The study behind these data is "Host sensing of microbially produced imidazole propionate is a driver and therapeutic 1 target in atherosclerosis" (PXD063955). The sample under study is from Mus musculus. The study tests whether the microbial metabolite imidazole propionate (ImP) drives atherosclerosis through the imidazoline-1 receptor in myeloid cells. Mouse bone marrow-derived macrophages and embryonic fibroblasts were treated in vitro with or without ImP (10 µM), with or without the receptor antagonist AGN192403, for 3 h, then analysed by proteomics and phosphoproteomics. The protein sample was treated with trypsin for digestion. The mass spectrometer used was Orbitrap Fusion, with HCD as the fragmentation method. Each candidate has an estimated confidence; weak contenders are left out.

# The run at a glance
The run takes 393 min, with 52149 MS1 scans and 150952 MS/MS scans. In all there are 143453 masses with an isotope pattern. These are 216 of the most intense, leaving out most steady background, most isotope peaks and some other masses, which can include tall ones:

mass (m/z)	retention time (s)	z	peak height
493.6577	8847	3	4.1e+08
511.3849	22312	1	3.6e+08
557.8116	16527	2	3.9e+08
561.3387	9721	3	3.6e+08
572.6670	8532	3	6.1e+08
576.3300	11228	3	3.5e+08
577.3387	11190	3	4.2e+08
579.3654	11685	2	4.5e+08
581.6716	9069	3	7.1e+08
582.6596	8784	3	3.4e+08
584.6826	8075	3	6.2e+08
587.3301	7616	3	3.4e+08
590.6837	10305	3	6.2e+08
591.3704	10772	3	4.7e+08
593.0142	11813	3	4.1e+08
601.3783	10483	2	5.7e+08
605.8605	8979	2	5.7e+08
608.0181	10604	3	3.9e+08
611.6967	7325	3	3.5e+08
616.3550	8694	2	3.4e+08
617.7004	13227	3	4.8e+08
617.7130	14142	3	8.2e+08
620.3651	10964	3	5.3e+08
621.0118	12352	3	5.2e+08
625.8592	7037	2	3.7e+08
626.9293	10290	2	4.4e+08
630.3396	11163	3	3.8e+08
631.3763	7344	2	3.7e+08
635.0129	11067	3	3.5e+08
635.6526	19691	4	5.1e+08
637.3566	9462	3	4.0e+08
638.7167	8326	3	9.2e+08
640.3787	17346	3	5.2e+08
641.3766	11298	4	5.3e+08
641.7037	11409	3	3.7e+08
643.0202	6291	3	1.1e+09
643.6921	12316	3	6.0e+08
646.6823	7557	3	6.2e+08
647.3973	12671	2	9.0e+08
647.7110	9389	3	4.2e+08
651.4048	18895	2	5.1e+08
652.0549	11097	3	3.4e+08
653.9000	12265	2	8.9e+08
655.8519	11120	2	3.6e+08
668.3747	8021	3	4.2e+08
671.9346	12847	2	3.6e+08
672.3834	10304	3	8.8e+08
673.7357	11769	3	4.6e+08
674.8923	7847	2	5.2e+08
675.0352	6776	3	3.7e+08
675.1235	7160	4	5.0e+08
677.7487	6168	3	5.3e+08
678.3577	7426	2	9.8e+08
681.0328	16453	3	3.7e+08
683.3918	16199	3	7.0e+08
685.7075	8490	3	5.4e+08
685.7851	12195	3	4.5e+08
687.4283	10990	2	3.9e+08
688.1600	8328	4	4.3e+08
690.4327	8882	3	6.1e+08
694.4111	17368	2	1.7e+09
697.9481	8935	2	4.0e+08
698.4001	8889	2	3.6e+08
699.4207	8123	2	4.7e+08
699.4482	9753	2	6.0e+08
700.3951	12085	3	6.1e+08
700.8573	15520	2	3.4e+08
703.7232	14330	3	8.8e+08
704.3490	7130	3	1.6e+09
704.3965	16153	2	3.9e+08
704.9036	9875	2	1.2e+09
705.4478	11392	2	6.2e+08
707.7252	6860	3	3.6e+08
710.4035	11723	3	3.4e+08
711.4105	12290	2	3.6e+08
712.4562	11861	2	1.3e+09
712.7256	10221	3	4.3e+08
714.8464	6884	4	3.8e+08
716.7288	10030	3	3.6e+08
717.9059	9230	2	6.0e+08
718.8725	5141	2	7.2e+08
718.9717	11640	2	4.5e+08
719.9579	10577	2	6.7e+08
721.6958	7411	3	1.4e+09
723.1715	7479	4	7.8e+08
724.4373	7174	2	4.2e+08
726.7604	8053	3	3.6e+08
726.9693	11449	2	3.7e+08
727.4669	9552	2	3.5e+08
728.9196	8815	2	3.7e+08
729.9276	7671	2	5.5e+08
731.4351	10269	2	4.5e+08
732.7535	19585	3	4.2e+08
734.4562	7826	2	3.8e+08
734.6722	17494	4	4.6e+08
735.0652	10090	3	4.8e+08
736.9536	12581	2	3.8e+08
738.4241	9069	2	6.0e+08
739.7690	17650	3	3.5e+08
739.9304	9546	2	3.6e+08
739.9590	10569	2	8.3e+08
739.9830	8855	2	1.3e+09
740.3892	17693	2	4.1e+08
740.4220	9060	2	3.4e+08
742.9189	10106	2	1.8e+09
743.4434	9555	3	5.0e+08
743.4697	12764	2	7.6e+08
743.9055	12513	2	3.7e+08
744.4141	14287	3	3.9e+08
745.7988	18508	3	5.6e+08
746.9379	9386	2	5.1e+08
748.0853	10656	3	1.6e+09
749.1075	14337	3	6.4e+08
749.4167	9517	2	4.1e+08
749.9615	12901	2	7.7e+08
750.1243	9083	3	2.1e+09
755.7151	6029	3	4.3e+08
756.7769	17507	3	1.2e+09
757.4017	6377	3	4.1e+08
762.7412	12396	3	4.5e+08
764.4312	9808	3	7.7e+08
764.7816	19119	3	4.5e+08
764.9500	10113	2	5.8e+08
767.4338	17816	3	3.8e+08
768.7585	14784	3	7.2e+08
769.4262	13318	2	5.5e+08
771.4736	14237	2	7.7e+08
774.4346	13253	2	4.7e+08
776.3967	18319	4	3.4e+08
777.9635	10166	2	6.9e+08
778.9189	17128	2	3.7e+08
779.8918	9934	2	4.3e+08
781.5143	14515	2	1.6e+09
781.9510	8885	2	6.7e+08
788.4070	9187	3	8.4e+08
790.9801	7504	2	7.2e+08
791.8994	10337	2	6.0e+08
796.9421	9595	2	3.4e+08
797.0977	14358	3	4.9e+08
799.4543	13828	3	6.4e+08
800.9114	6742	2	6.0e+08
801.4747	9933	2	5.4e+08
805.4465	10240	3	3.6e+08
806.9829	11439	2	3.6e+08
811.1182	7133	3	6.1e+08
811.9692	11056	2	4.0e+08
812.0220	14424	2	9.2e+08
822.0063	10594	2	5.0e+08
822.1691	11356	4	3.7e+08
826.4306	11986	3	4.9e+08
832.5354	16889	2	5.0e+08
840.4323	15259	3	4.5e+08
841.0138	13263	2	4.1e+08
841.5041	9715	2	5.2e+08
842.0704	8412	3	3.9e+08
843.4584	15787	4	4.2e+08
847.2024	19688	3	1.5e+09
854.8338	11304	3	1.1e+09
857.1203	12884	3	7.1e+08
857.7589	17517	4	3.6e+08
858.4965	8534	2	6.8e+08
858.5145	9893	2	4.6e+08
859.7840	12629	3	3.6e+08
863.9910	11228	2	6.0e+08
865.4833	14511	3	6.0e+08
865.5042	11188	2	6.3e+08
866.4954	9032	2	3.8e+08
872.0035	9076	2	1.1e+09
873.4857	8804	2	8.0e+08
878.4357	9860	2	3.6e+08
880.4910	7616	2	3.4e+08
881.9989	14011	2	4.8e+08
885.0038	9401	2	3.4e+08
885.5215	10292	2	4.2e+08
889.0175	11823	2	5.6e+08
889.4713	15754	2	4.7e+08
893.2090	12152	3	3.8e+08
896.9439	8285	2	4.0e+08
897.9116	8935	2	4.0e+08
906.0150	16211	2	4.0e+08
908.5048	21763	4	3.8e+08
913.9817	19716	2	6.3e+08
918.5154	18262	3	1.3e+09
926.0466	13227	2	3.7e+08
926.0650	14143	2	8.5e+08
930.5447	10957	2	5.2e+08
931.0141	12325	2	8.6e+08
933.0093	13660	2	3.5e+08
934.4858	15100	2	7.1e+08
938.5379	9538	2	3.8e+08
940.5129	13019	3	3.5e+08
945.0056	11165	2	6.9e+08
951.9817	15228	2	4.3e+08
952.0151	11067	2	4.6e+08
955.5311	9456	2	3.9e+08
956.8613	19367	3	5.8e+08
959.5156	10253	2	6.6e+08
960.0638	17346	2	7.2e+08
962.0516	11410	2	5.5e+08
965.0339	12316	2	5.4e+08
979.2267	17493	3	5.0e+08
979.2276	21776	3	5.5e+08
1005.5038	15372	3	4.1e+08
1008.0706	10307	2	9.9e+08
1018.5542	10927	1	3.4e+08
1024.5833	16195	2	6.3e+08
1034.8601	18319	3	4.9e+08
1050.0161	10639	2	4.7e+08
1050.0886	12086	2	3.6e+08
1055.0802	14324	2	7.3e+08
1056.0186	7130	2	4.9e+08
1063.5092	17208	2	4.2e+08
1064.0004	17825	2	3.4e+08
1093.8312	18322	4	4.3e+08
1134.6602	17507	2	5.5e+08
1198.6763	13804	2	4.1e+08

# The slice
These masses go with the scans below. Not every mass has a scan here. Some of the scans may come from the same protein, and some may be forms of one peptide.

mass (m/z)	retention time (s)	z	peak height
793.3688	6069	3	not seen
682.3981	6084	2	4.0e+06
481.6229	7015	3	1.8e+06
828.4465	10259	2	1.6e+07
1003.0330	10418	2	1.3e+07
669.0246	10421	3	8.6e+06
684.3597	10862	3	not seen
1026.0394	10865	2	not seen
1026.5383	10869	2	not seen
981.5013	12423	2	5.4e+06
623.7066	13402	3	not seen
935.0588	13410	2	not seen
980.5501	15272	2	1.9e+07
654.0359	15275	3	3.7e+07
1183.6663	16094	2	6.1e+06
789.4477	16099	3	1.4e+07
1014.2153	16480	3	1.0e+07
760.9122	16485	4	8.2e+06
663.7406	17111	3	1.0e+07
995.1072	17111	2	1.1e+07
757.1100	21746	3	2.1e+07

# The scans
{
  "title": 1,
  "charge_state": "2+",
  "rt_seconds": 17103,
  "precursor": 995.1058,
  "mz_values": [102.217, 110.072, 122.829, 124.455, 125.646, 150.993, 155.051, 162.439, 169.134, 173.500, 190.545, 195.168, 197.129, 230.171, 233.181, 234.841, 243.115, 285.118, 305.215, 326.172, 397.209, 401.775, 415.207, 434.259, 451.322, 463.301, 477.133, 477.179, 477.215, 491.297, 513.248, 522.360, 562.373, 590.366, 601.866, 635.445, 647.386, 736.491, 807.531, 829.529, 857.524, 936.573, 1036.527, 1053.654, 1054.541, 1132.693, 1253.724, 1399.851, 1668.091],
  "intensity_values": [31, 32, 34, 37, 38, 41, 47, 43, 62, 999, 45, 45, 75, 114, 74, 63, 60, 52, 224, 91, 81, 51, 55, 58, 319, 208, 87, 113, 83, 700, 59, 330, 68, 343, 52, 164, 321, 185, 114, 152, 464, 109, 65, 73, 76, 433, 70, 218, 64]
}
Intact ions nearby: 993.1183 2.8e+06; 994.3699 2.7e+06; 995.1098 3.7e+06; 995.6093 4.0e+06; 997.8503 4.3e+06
Ranking:
- (+304.21)-WVGPLPVEATLAK(+304.21) (prob. 99%)
Annotated peaks:
169.134,internal PV-CO
197.129,internal PV
305.215,intact tag
326.172,internal PVE
397.209,internal PVEA
451.322,y1
463.301,a1
491.297,b1
522.360,y2
562.373,a2
590.366,b2
635.445,y3
647.386,b3
736.491,y4
807.531,y5
829.529,a5
857.524,b5
936.573,y6
1053.654,b7
1132.693,y8
1253.724,b9
1399.851,y11

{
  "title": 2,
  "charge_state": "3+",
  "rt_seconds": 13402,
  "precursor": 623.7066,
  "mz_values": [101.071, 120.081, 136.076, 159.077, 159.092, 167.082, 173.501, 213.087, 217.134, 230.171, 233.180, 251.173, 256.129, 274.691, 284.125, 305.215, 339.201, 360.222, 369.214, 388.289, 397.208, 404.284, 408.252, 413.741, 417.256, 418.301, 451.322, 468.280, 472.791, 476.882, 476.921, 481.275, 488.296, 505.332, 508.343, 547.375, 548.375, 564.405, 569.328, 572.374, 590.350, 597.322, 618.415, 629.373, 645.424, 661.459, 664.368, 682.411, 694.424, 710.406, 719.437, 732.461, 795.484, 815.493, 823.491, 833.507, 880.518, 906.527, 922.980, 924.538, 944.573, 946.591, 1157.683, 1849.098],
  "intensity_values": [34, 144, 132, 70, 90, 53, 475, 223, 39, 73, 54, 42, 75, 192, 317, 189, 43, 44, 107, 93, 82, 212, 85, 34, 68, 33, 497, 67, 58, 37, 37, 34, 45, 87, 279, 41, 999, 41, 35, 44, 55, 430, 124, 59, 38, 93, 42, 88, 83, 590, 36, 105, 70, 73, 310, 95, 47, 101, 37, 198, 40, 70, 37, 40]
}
Ranking:
- (+304.21)-VTLNTLQTWGK(+304.21) (prob. 99%)
Annotated peaks:
101.071,imm. Q
159.092,imm. W
305.215,intact tag
339.201,y3-NH3(2+)
404.284,b1
451.322,y1
505.332,b2
508.343,y2
618.415,b3
694.424,y3
732.461,b4
815.493,b5-H2O
833.507,b5
946.591,b6
1157.683,b8-H2O

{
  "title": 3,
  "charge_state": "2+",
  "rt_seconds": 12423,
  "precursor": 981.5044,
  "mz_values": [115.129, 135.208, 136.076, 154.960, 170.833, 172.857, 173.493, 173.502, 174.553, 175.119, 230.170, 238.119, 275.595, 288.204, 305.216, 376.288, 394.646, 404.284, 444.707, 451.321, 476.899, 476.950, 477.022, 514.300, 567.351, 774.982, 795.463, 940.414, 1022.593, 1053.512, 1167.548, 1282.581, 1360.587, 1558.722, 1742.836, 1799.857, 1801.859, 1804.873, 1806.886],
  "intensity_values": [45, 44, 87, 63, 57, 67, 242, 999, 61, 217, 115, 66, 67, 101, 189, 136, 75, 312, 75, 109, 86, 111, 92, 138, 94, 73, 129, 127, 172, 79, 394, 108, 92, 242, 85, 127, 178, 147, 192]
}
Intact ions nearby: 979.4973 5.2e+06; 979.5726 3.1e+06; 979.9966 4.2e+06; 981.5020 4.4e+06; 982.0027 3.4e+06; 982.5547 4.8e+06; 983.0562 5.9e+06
Ranking:
- (+304.21)-VYLDNLPSASMYER (prob. 99%)
Annotated peaks:
136.076,imm. Y
175.119,y1
305.216,intact tag
376.288,a1
404.284,b1
567.351,b2
795.463,b4
940.414,y8
1022.593,b6
1053.512,y9
1167.548,y10
1282.581,y11
1558.722,y13

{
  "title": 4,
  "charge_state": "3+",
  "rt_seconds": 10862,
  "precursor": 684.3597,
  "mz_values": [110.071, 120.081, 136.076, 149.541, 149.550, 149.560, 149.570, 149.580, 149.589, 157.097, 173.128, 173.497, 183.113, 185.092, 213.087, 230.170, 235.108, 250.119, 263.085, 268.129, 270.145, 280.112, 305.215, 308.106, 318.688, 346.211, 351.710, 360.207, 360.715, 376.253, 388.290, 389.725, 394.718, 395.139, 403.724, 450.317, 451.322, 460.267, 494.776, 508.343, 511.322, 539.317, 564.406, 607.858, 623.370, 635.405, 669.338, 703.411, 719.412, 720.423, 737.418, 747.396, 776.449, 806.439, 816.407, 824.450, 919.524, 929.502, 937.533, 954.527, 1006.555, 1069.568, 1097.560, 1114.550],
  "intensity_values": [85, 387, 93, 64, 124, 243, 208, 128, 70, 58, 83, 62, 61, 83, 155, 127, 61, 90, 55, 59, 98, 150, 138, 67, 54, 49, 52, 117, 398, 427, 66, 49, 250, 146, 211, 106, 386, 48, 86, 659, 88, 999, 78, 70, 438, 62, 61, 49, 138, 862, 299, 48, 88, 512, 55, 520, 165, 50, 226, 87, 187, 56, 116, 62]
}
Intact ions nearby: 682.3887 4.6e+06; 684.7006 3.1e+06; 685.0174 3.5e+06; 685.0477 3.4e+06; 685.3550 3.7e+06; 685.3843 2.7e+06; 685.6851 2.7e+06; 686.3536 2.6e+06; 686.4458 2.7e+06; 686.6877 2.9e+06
Ranking:
- (+304.21)-AYPTSIC(+57.02)FSPDGK(+304.21) (prob. 90%)
Annotated peaks:
120.081,imm. F
136.076,imm. Y
157.097,internal SP-CO
185.092,internal SP
213.087,internal PD
235.108,internal FS
280.112,internal C(+57.02)F-CO
305.215,intact tag
308.106,internal C(+57.02)F
351.710,y4-H2O(2+)
360.715,y4(2+)
376.253,b1
395.139,internal C(+57.02)FS
451.322,y1
508.343,y2
511.322,a2
539.317,b2
623.370,y3
719.412,b4-H2O
720.423,y4
737.418,b4
806.439,b5-H2O
824.450,b5
919.524,b6-H2O
937.533,b6
954.527,y6
1069.568,a7
1097.560,b7
1114.550,y7

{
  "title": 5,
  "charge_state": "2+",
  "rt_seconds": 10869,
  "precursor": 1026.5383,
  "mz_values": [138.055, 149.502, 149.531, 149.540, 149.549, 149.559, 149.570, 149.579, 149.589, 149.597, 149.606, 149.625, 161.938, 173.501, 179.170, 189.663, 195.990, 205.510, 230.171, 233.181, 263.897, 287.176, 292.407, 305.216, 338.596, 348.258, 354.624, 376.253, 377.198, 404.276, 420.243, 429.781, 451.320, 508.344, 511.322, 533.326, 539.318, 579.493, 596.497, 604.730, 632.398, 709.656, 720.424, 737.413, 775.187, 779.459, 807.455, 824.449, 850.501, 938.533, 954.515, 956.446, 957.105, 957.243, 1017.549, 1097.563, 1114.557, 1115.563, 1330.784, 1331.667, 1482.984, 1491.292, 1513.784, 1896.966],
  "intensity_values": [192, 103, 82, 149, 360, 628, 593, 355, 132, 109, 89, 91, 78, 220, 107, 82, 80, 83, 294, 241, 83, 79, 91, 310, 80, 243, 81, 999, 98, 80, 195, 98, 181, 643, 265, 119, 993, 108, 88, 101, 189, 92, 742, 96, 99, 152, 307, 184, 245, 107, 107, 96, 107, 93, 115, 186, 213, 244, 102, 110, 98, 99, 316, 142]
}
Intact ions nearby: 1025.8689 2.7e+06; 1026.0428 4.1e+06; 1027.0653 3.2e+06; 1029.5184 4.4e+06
Ranking:
- (+304.21)-AYPTSIC(+57.02)FSPDGK(+304.21) at M+1 (prob. 99%)
Annotated peaks:
305.216,intact tag
348.258,a1
376.253,b1
451.320,y1
508.344,y2
511.322,a2
539.318,b2
720.424,y4
737.413,b4
807.455,y5
824.449,b5
954.515,y6
1097.563,b7
1114.557,y7
1115.563,y7 isotope
1331.667,b9

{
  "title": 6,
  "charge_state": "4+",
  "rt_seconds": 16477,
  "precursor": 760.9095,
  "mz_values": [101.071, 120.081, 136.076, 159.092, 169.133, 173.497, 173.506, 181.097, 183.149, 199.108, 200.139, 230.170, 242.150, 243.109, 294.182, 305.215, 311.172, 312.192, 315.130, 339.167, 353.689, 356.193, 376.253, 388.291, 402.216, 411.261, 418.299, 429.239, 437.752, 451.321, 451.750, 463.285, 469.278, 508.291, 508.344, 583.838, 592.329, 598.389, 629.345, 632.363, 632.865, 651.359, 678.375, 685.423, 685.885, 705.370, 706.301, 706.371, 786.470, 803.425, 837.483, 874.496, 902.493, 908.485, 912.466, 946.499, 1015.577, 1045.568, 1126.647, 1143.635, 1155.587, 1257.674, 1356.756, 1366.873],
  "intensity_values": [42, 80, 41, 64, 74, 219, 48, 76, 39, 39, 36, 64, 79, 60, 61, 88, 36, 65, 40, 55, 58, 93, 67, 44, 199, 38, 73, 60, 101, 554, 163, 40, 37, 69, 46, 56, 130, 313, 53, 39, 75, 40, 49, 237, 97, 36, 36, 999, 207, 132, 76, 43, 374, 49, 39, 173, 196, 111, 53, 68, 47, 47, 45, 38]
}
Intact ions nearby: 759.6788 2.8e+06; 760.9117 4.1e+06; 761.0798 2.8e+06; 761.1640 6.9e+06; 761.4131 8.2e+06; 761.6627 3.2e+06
Ranking:
- (+304.21)-ASENPVLQNIQADPTIVC(+57.02)TSFK(+304.21) (prob. 99%)
Annotated peaks:
101.071,imm. Q
120.081,imm. F
181.097,internal PT-H2O
199.108,internal PT
242.150,internal LQ
243.109,internal QN
294.182,internal PTI-H2O
305.215,intact tag
311.172,internal NPV
312.192,internal PTI
315.130,internal QAD
356.193,internal LQN
376.253,b1
411.261,internal PTIV
451.321,y1
463.285,b2
469.278,internal LQNI
592.329,b3
598.389,y2
678.375,a4
685.423,y3
706.371,b4
786.470,y4
803.425,b5
874.496,a6
902.493,b6
946.499,y5
1015.577,b7
1045.568,y6
1143.635,b8
1257.674,b9
1356.756,y9

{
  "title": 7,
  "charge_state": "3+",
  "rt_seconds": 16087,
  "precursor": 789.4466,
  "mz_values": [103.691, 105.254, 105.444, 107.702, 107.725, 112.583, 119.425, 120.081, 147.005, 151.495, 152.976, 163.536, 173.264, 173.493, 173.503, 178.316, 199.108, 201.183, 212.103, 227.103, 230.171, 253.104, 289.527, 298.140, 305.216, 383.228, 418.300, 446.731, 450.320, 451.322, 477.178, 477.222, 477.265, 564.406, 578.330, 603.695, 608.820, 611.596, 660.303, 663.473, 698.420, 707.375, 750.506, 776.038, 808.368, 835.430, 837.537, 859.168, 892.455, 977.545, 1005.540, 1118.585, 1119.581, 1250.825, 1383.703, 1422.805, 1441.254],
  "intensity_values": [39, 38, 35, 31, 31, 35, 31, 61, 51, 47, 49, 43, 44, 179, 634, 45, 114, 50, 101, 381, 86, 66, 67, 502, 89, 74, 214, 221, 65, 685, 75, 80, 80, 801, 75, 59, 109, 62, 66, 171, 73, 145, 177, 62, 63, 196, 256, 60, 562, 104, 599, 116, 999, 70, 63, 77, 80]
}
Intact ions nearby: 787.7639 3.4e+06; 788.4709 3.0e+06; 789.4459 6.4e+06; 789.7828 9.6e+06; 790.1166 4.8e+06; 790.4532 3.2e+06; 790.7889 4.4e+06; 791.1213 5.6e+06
Ranking:
- (+304.21)-LC(+57.02)EQGINPEALSSVIK(+304.21) (prob. 99%)
Annotated peaks:
199.108,internal PE-CO
212.103,internal NP
227.103,internal PE
298.140,internal PEA
305.216,intact tag
418.300,b1
451.322,y1
564.406,y2
578.330,b2
663.473,y3
707.375,b3
750.506,y4
835.430,b4
837.537,y5
892.455,b5
977.545,a6
1005.540,b6
1119.581,b7

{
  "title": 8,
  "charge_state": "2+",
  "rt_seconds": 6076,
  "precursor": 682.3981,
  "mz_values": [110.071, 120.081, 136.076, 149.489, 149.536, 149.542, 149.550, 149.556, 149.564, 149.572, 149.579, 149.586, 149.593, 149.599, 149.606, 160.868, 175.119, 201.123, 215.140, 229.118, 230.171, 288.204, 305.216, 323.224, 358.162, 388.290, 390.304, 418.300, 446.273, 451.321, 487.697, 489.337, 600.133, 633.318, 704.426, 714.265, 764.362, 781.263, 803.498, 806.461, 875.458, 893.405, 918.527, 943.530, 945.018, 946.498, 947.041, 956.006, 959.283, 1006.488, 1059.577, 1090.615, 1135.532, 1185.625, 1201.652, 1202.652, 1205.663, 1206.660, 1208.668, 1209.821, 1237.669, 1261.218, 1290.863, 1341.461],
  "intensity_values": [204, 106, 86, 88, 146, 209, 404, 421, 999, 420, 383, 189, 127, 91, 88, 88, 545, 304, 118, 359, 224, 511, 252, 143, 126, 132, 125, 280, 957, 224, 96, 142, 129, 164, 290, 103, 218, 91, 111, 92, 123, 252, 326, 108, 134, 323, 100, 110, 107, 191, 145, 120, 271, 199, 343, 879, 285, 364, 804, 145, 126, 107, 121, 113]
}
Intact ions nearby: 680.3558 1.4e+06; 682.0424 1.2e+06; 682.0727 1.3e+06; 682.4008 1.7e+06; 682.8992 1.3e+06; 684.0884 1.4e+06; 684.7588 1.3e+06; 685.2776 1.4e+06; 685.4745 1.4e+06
Ranking:
- (+304.21)-LASAGVDTAVR (prob. 99%)
Annotated peaks:
175.119,y1
305.216,intact tag
390.304,a1
418.300,b1
446.273,y4
489.337,b2
704.426,b5
803.498,b6
875.458,y9
918.527,b7
946.498,y10
1090.615,b9

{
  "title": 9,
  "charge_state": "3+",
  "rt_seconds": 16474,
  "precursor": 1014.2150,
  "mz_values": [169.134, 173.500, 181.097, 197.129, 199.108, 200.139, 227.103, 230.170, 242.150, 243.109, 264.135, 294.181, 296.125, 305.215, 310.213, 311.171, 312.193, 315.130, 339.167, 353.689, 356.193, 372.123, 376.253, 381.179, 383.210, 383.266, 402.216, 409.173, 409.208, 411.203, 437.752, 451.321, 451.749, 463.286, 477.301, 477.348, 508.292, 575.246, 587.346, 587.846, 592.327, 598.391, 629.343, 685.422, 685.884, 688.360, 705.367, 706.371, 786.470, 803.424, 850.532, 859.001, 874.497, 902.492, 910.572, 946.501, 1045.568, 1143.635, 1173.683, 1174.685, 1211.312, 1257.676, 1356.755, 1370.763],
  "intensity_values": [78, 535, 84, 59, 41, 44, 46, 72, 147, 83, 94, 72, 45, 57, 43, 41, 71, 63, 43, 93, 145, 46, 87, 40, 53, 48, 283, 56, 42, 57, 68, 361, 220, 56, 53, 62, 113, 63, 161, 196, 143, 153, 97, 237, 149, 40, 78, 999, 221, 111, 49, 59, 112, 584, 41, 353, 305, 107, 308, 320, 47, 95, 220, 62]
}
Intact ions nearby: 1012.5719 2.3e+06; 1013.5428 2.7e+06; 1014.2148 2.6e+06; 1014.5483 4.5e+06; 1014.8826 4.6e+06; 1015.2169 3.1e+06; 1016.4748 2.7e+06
The same neutral mass as scan 6, in a different charge state and at about the same time. Recurring here: scan 6's b9, y1, y2, y3, y4, y5, y6 and y9.
Ranking:
- (+304.21)-ASENPVLQNIQADPTIVC(+57.02)TSFK(+304.21) (prob. 99%)
Annotated peaks:
169.134,internal PV-CO
181.097,internal PT-H2O
197.129,internal PV
199.108,internal PT
242.150,internal LQ
243.109,internal QN
294.181,internal PTI-H2O
305.215,intact tag
310.213,internal PVL
311.171,internal NPV
312.193,internal PTI
315.130,internal QAD
356.193,internal LQN
376.253,b1
451.321,y1
463.286,b2
592.327,b3
598.391,y2
685.422,y3
688.360,b4-H2O
706.371,b4
786.470,y4
803.424,b5
874.497,a6
902.492,b6
946.501,y5
1045.568,y6
1143.635,b8
1257.676,b9
1356.755,y9
1370.763,b10

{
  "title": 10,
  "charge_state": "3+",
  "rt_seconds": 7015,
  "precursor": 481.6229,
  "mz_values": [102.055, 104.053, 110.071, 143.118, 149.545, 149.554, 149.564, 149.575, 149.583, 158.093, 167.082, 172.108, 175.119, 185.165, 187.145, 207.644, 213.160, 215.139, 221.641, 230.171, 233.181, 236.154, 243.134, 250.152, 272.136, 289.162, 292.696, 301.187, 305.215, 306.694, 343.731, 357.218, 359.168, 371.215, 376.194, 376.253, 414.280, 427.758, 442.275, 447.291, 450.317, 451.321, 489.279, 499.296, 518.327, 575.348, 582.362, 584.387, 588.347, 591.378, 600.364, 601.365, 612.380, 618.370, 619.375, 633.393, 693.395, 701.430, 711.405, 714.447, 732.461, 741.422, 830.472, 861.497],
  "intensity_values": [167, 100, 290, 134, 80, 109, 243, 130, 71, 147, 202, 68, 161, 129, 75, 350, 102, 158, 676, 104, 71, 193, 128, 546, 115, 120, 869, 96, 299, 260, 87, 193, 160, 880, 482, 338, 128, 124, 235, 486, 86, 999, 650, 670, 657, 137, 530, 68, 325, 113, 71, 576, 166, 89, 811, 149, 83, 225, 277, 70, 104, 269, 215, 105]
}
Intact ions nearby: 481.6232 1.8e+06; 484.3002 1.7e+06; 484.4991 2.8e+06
Ranking:
- (+304.21)-AAATIEMK(+304.21) (prob. 99%)
Annotated peaks:
102.055,imm. E
104.053,imm. M
305.215,intact tag
376.253,b1
447.291,b2
451.321,y1
518.327,b3
582.362,y2
591.378,a4
601.365,b4-H2O
619.375,b4
693.395,y3-H2O
711.405,y3
714.447,b5-H2O
732.461,b5
861.497,b6

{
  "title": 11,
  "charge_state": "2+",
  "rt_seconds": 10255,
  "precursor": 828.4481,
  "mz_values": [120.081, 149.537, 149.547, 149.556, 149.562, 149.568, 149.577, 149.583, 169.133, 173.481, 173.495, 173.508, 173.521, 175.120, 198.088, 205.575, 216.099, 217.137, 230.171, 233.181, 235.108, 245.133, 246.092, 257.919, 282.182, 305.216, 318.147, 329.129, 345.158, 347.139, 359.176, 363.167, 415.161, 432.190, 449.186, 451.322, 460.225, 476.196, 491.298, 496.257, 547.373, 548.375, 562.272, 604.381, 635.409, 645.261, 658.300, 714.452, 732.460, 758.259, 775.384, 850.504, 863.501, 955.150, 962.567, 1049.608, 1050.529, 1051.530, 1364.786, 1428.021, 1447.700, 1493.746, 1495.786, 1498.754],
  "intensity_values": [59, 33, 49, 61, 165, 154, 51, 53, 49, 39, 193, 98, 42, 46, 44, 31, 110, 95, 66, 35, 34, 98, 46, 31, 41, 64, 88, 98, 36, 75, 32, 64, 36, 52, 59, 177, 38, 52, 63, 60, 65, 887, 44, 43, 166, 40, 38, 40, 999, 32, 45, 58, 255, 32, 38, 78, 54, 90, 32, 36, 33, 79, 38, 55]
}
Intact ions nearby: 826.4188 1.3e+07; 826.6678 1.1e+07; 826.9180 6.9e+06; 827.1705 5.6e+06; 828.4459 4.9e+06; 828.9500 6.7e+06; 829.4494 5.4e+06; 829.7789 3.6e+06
Ranking:
- IMNTFSVMPSPK(+304.21) (prob. 99%)
Annotated peaks:
120.081,imm. F
198.088,internal NT-H2O
216.099,internal NT
217.137,a2
235.108,internal FS
245.133,b2
246.092,internal MN
305.216,intact tag
318.147,internal SVM
329.129,internal MNT-H2O
345.158,internal NTF-H2O
347.139,internal MNT
359.176,b3
363.167,internal NTF
451.322,y1
460.225,b4
548.375,y2
635.409,y3
714.452,y4-H2O
732.460,y4
775.384,b7-H2O
863.501,y5
962.567,y6
1049.608,y7

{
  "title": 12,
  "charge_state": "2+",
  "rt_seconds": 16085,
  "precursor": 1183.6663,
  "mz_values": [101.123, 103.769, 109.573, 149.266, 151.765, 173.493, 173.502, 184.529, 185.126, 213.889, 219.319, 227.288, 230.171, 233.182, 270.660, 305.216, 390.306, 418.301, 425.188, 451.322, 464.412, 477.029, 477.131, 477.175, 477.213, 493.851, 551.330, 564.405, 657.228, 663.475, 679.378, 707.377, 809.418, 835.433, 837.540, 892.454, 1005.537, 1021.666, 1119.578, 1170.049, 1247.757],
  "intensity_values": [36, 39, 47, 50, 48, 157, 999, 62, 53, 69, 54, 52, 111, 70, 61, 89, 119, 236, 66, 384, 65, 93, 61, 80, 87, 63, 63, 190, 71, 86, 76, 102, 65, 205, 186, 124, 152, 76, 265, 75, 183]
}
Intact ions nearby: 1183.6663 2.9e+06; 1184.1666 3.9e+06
The same neutral mass as scan 7, at another charge and at about the same time. The peaks in common include scan 7's b4, b5, b6, b7, y1, y2, y3 and y5.
Ranking:
- (+304.21)-LC(+57.02)EQGINPEALSSVIK(+304.21) (prob. 99%)
Annotated peaks:
305.216,intact tag
390.306,a1
418.301,b1
451.322,y1
564.405,y2
663.475,y3
679.378,a3
707.377,b3
835.433,b4
837.540,y5
892.454,b5
1005.537,b6
1021.666,y7
1119.578,b7
1247.757,y9

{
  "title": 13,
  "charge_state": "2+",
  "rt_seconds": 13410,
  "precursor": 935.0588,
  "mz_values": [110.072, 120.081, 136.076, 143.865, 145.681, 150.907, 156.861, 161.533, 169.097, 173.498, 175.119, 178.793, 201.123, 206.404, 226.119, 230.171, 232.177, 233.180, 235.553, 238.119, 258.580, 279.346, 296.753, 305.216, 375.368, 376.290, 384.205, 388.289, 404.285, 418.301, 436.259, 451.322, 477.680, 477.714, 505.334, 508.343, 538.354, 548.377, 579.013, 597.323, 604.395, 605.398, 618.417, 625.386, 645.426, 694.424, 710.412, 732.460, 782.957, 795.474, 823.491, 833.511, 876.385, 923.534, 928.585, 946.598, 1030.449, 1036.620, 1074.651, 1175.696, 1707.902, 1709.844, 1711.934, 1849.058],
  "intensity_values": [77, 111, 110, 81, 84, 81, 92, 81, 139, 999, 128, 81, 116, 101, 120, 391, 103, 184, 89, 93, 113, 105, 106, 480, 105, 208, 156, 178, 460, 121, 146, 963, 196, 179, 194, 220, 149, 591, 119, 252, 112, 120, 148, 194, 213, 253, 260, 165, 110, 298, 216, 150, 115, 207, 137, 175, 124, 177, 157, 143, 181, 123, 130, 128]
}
The same neutral mass as scan 2, in a different charge state and at about the same time. Shared peaks include scan 2's b2, b3, b4, b5, b6, y1, y2 and y3.
Ranking:
- (+304.21)-VTLNTLQTWGK(+304.21) (prob. 99%)
Annotated peaks:
305.216,intact tag
376.290,a1
404.285,b1
451.322,y1
505.334,b2
508.343,y2
618.417,b3
694.424,y3
732.460,b4
795.474,y4
833.511,b5
923.534,y5
928.585,b6-H2O
946.598,b6
1036.620,y6
1074.651,b7
1175.696,b8

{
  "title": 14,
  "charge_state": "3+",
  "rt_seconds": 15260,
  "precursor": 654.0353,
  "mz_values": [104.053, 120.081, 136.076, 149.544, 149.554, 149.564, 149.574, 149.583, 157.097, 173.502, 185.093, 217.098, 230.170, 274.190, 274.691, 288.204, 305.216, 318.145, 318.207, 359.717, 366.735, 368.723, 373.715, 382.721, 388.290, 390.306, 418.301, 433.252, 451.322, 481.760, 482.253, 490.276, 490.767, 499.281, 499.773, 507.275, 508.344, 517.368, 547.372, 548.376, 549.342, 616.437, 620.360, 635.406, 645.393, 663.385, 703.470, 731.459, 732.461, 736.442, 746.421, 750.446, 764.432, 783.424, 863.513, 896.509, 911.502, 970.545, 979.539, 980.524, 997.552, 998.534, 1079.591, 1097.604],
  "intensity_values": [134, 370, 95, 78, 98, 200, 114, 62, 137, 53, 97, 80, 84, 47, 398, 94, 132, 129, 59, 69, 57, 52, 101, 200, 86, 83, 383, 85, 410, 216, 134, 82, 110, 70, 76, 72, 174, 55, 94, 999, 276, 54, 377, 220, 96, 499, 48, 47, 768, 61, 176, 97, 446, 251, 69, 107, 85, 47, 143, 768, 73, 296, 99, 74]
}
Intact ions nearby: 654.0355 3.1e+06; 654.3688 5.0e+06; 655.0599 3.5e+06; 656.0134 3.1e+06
Compared with scan 11, the neutral mass is about 304.20 Da heavier. Recurring here: that scan's y1, y2, y3 and y4. Moved by the same mass: scan 11's b2 to 549.342, b3 to 663.385, b4 to 764.432.
Ranking:
- (+304.21)-IMNTFSVMPSPK(+304.21) (prob. 99%)
Annotated peaks:
104.053,imm. M
120.081,imm. F
157.097,internal PS-CO
185.093,internal PS
274.691,y2(2+)
305.216,intact tag
318.207,y3(2+)
366.735,y4(2+)
390.306,a1
418.301,b1
451.322,y1
548.376,y2
549.342,b2
635.406,y3
663.385,b3
732.461,y4
736.442,a4
746.421,b4-H2O
764.432,b4
911.502,b5
970.545,a6
980.524,b6-H2O
998.534,b6
1079.591,b7-H2O
1097.604,b7

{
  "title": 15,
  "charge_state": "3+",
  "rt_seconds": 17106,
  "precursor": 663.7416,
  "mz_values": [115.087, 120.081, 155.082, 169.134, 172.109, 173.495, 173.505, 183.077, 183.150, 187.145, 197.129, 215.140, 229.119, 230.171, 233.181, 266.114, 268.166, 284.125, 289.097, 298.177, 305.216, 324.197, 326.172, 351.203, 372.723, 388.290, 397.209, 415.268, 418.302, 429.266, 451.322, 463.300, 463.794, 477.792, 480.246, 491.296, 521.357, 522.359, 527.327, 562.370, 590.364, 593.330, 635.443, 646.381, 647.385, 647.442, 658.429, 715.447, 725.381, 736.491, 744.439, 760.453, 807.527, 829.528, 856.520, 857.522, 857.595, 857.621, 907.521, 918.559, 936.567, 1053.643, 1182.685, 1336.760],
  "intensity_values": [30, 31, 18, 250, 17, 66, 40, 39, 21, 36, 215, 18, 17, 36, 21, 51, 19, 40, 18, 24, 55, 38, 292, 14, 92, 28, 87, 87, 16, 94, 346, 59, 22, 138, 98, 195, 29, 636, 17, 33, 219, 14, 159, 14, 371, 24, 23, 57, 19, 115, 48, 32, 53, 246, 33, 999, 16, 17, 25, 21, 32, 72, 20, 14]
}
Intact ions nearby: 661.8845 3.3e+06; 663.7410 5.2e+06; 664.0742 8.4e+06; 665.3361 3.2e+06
The same neutral mass as scan 1, in a different charge state and at about the same time. Shared peaks include that scan's b5, b7, y1, y2, y3, y4, y5 and y6.
Ranking:
- (+304.21)-WVGPLPVEATLAK(+304.21) (prob. 99%)
Annotated peaks:
155.082,internal GP
169.134,internal PV-CO
187.145,internal TL-CO
197.129,internal PV
215.140,internal TL
229.119,internal VE
268.166,internal GPL
305.216,intact tag
326.172,internal PVE
397.209,internal PVEA
451.322,y1
463.300,a1
491.296,b1
522.359,y2
562.370,a2
590.364,b2
635.443,y3
647.385,b3
736.491,y4
744.439,b4
807.527,y5
829.528,a5
857.522,b5
918.559,y6-H2O
936.567,y6
1053.643,b7
1182.685,b8
1336.760,b10-H2O

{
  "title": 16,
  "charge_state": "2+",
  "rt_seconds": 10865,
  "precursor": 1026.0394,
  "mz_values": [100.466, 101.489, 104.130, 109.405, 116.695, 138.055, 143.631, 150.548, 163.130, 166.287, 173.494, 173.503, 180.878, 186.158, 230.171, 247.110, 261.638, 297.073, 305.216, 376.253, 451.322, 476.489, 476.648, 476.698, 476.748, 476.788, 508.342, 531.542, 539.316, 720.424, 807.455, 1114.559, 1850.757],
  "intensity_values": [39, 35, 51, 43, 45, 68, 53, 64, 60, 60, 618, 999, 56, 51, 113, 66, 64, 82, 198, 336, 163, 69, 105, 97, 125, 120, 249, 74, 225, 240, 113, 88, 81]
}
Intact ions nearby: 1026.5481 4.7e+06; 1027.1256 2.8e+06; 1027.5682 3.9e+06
The same neutral mass as scan 4, at another charge and at about the same time. The peaks in common include scan 4's b1, b2, y1, y2, y4 and y7.
Ranking:
- (+304.21)-AYPTSIC(+57.02)FSPDGK(+304.21) (prob. 99%)
Annotated peaks:
305.216,intact tag
376.253,b1
451.322,y1
508.342,y2
539.316,b2
720.424,y4
807.455,y5
1114.559,y7

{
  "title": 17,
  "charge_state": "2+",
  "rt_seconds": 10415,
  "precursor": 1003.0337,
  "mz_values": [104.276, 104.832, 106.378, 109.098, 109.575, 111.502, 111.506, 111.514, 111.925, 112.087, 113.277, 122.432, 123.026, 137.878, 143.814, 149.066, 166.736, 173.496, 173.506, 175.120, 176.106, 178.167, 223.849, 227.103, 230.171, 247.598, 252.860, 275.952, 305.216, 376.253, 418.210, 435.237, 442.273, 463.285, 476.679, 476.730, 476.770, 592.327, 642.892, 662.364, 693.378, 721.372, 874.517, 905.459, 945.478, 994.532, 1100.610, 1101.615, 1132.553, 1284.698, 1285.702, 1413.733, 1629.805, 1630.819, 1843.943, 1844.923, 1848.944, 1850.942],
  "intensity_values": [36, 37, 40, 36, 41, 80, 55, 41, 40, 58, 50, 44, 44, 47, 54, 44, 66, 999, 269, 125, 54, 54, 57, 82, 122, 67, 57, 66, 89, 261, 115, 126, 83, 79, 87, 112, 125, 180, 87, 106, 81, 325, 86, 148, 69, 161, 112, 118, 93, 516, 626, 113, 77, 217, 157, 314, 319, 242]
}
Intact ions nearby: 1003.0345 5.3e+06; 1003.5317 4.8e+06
Ranking:
- (+304.21)-ASEEPSPELVNLPYR (prob. 99%)
Annotated peaks:
112.087,imm. R-NH3
175.120,y1
305.216,intact tag
376.253,b1
418.210,y3-NH3
435.237,y3
463.285,b2
592.327,b3
662.364,y5
693.378,a4
721.372,b4
874.517,y7
905.459,b6
1100.610,y9
1101.615,y9 isotope
1284.698,y11
1285.702,y11 isotope
1413.733,y12
1629.805,y14

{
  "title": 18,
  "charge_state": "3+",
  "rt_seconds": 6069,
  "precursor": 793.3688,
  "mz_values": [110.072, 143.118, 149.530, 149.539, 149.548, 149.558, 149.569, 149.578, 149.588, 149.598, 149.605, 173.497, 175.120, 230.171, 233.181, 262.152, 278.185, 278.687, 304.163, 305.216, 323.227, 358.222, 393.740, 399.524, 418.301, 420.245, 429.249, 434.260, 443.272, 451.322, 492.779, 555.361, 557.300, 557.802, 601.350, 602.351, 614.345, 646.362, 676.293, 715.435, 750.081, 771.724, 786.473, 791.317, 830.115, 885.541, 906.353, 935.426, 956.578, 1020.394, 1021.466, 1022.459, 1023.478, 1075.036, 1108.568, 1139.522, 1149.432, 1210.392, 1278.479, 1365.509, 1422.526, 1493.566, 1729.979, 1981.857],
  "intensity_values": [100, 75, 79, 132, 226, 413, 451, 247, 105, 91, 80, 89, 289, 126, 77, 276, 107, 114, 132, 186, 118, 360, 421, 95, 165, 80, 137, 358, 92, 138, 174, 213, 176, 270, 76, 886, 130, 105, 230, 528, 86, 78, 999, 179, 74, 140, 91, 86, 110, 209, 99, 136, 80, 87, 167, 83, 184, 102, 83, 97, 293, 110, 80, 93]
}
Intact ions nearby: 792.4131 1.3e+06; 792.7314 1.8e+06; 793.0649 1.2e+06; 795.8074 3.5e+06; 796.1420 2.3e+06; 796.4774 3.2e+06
Ranking:
- (+304.21)-EPALAVAGSEENDDENEER (prob. 99%)
Annotated peaks:
175.120,y1
304.163,y2
305.216,intact tag
434.260,b1
602.351,b3
676.293,y5
715.435,b4
786.473,b5
791.317,y6
885.541,b6
906.353,y7
956.578,b7
1020.394,y8
1149.432,y9
1278.479,y10
1365.509,y11
1422.526,y12
1493.566,y13

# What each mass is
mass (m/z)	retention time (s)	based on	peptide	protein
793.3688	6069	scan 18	(+304.21)-EPALAVAGSEENDDENEER	Ppwd1
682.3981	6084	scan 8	(+304.21)-LASAGVDTAVR	Chaf1b
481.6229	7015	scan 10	(+304.21)-AAATIEMK(+304.21)	Ppwd1
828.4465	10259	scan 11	IMNTFSVMPSPK(+304.21)	Tubb2a (or a close relative)
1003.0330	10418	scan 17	(+304.21)-ASEEPSPELVNLPYR	Chaf1b
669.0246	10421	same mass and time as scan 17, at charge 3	(+304.21)-ASEEPSPELVNLPYR	Chaf1b
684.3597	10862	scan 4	(+304.21)-AYPTSIC(+57.02)FSPDGK(+304.21)	Ppwd1
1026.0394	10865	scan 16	(+304.21)-AYPTSIC(+57.02)FSPDGK(+304.21)	Ppwd1
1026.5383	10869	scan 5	(+304.21)-AYPTSIC(+57.02)FSPDGK(+304.21) at M+1	Ppwd1
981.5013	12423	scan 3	(+304.21)-VYLDNLPSASMYER	Ppwd1
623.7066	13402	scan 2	(+304.21)-VTLNTLQTWGK(+304.21)	Chaf1b
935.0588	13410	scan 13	(+304.21)-VTLNTLQTWGK(+304.21)	Chaf1b
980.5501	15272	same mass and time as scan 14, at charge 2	(+304.21)-IMNTFSVMPSPK(+304.21)	Tubb2a (or a close relative)
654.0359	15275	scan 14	(+304.21)-IMNTFSVMPSPK(+304.21)	Tubb2a (or a close relative)
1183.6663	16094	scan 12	(+304.21)-LC(+57.02)EQGINPEALSSVIK(+304.21)	Mzt1
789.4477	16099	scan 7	(+304.21)-LC(+57.02)EQGINPEALSSVIK(+304.21)	Mzt1
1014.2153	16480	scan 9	(+304.21)-ASENPVLQNIQADPTIVC(+57.02)TSFK(+304.21)	Ppwd1
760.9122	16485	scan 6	(+304.21)-ASENPVLQNIQADPTIVC(+57.02)TSFK(+304.21)	Ppwd1
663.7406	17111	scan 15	(+304.21)-WVGPLPVEATLAK(+304.21)	Ppwd1
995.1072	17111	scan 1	(+304.21)-WVGPLPVEATLAK(+304.21)	Ppwd1
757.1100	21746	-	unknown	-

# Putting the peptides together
- Scans 1, 3, 4, 5, 6, 9, 10, 15, 16 and 18: 6 peptides of Peptidylprolyl isomerase domain and WD repeat-containing protein 1 (Ppwd1, Q8CEC6). These scans cover residues 31-62, 72-85, 281-293 and 415-444 of its 646 residues.
- Scans 2, 8, 13 and 17: 3 peptides of Chromatin assembly factor 1 subunit B (Chaf1b, Q9D0N7). These scans cover residues 32-42, 309-323 and 491-501 of its 572 residues.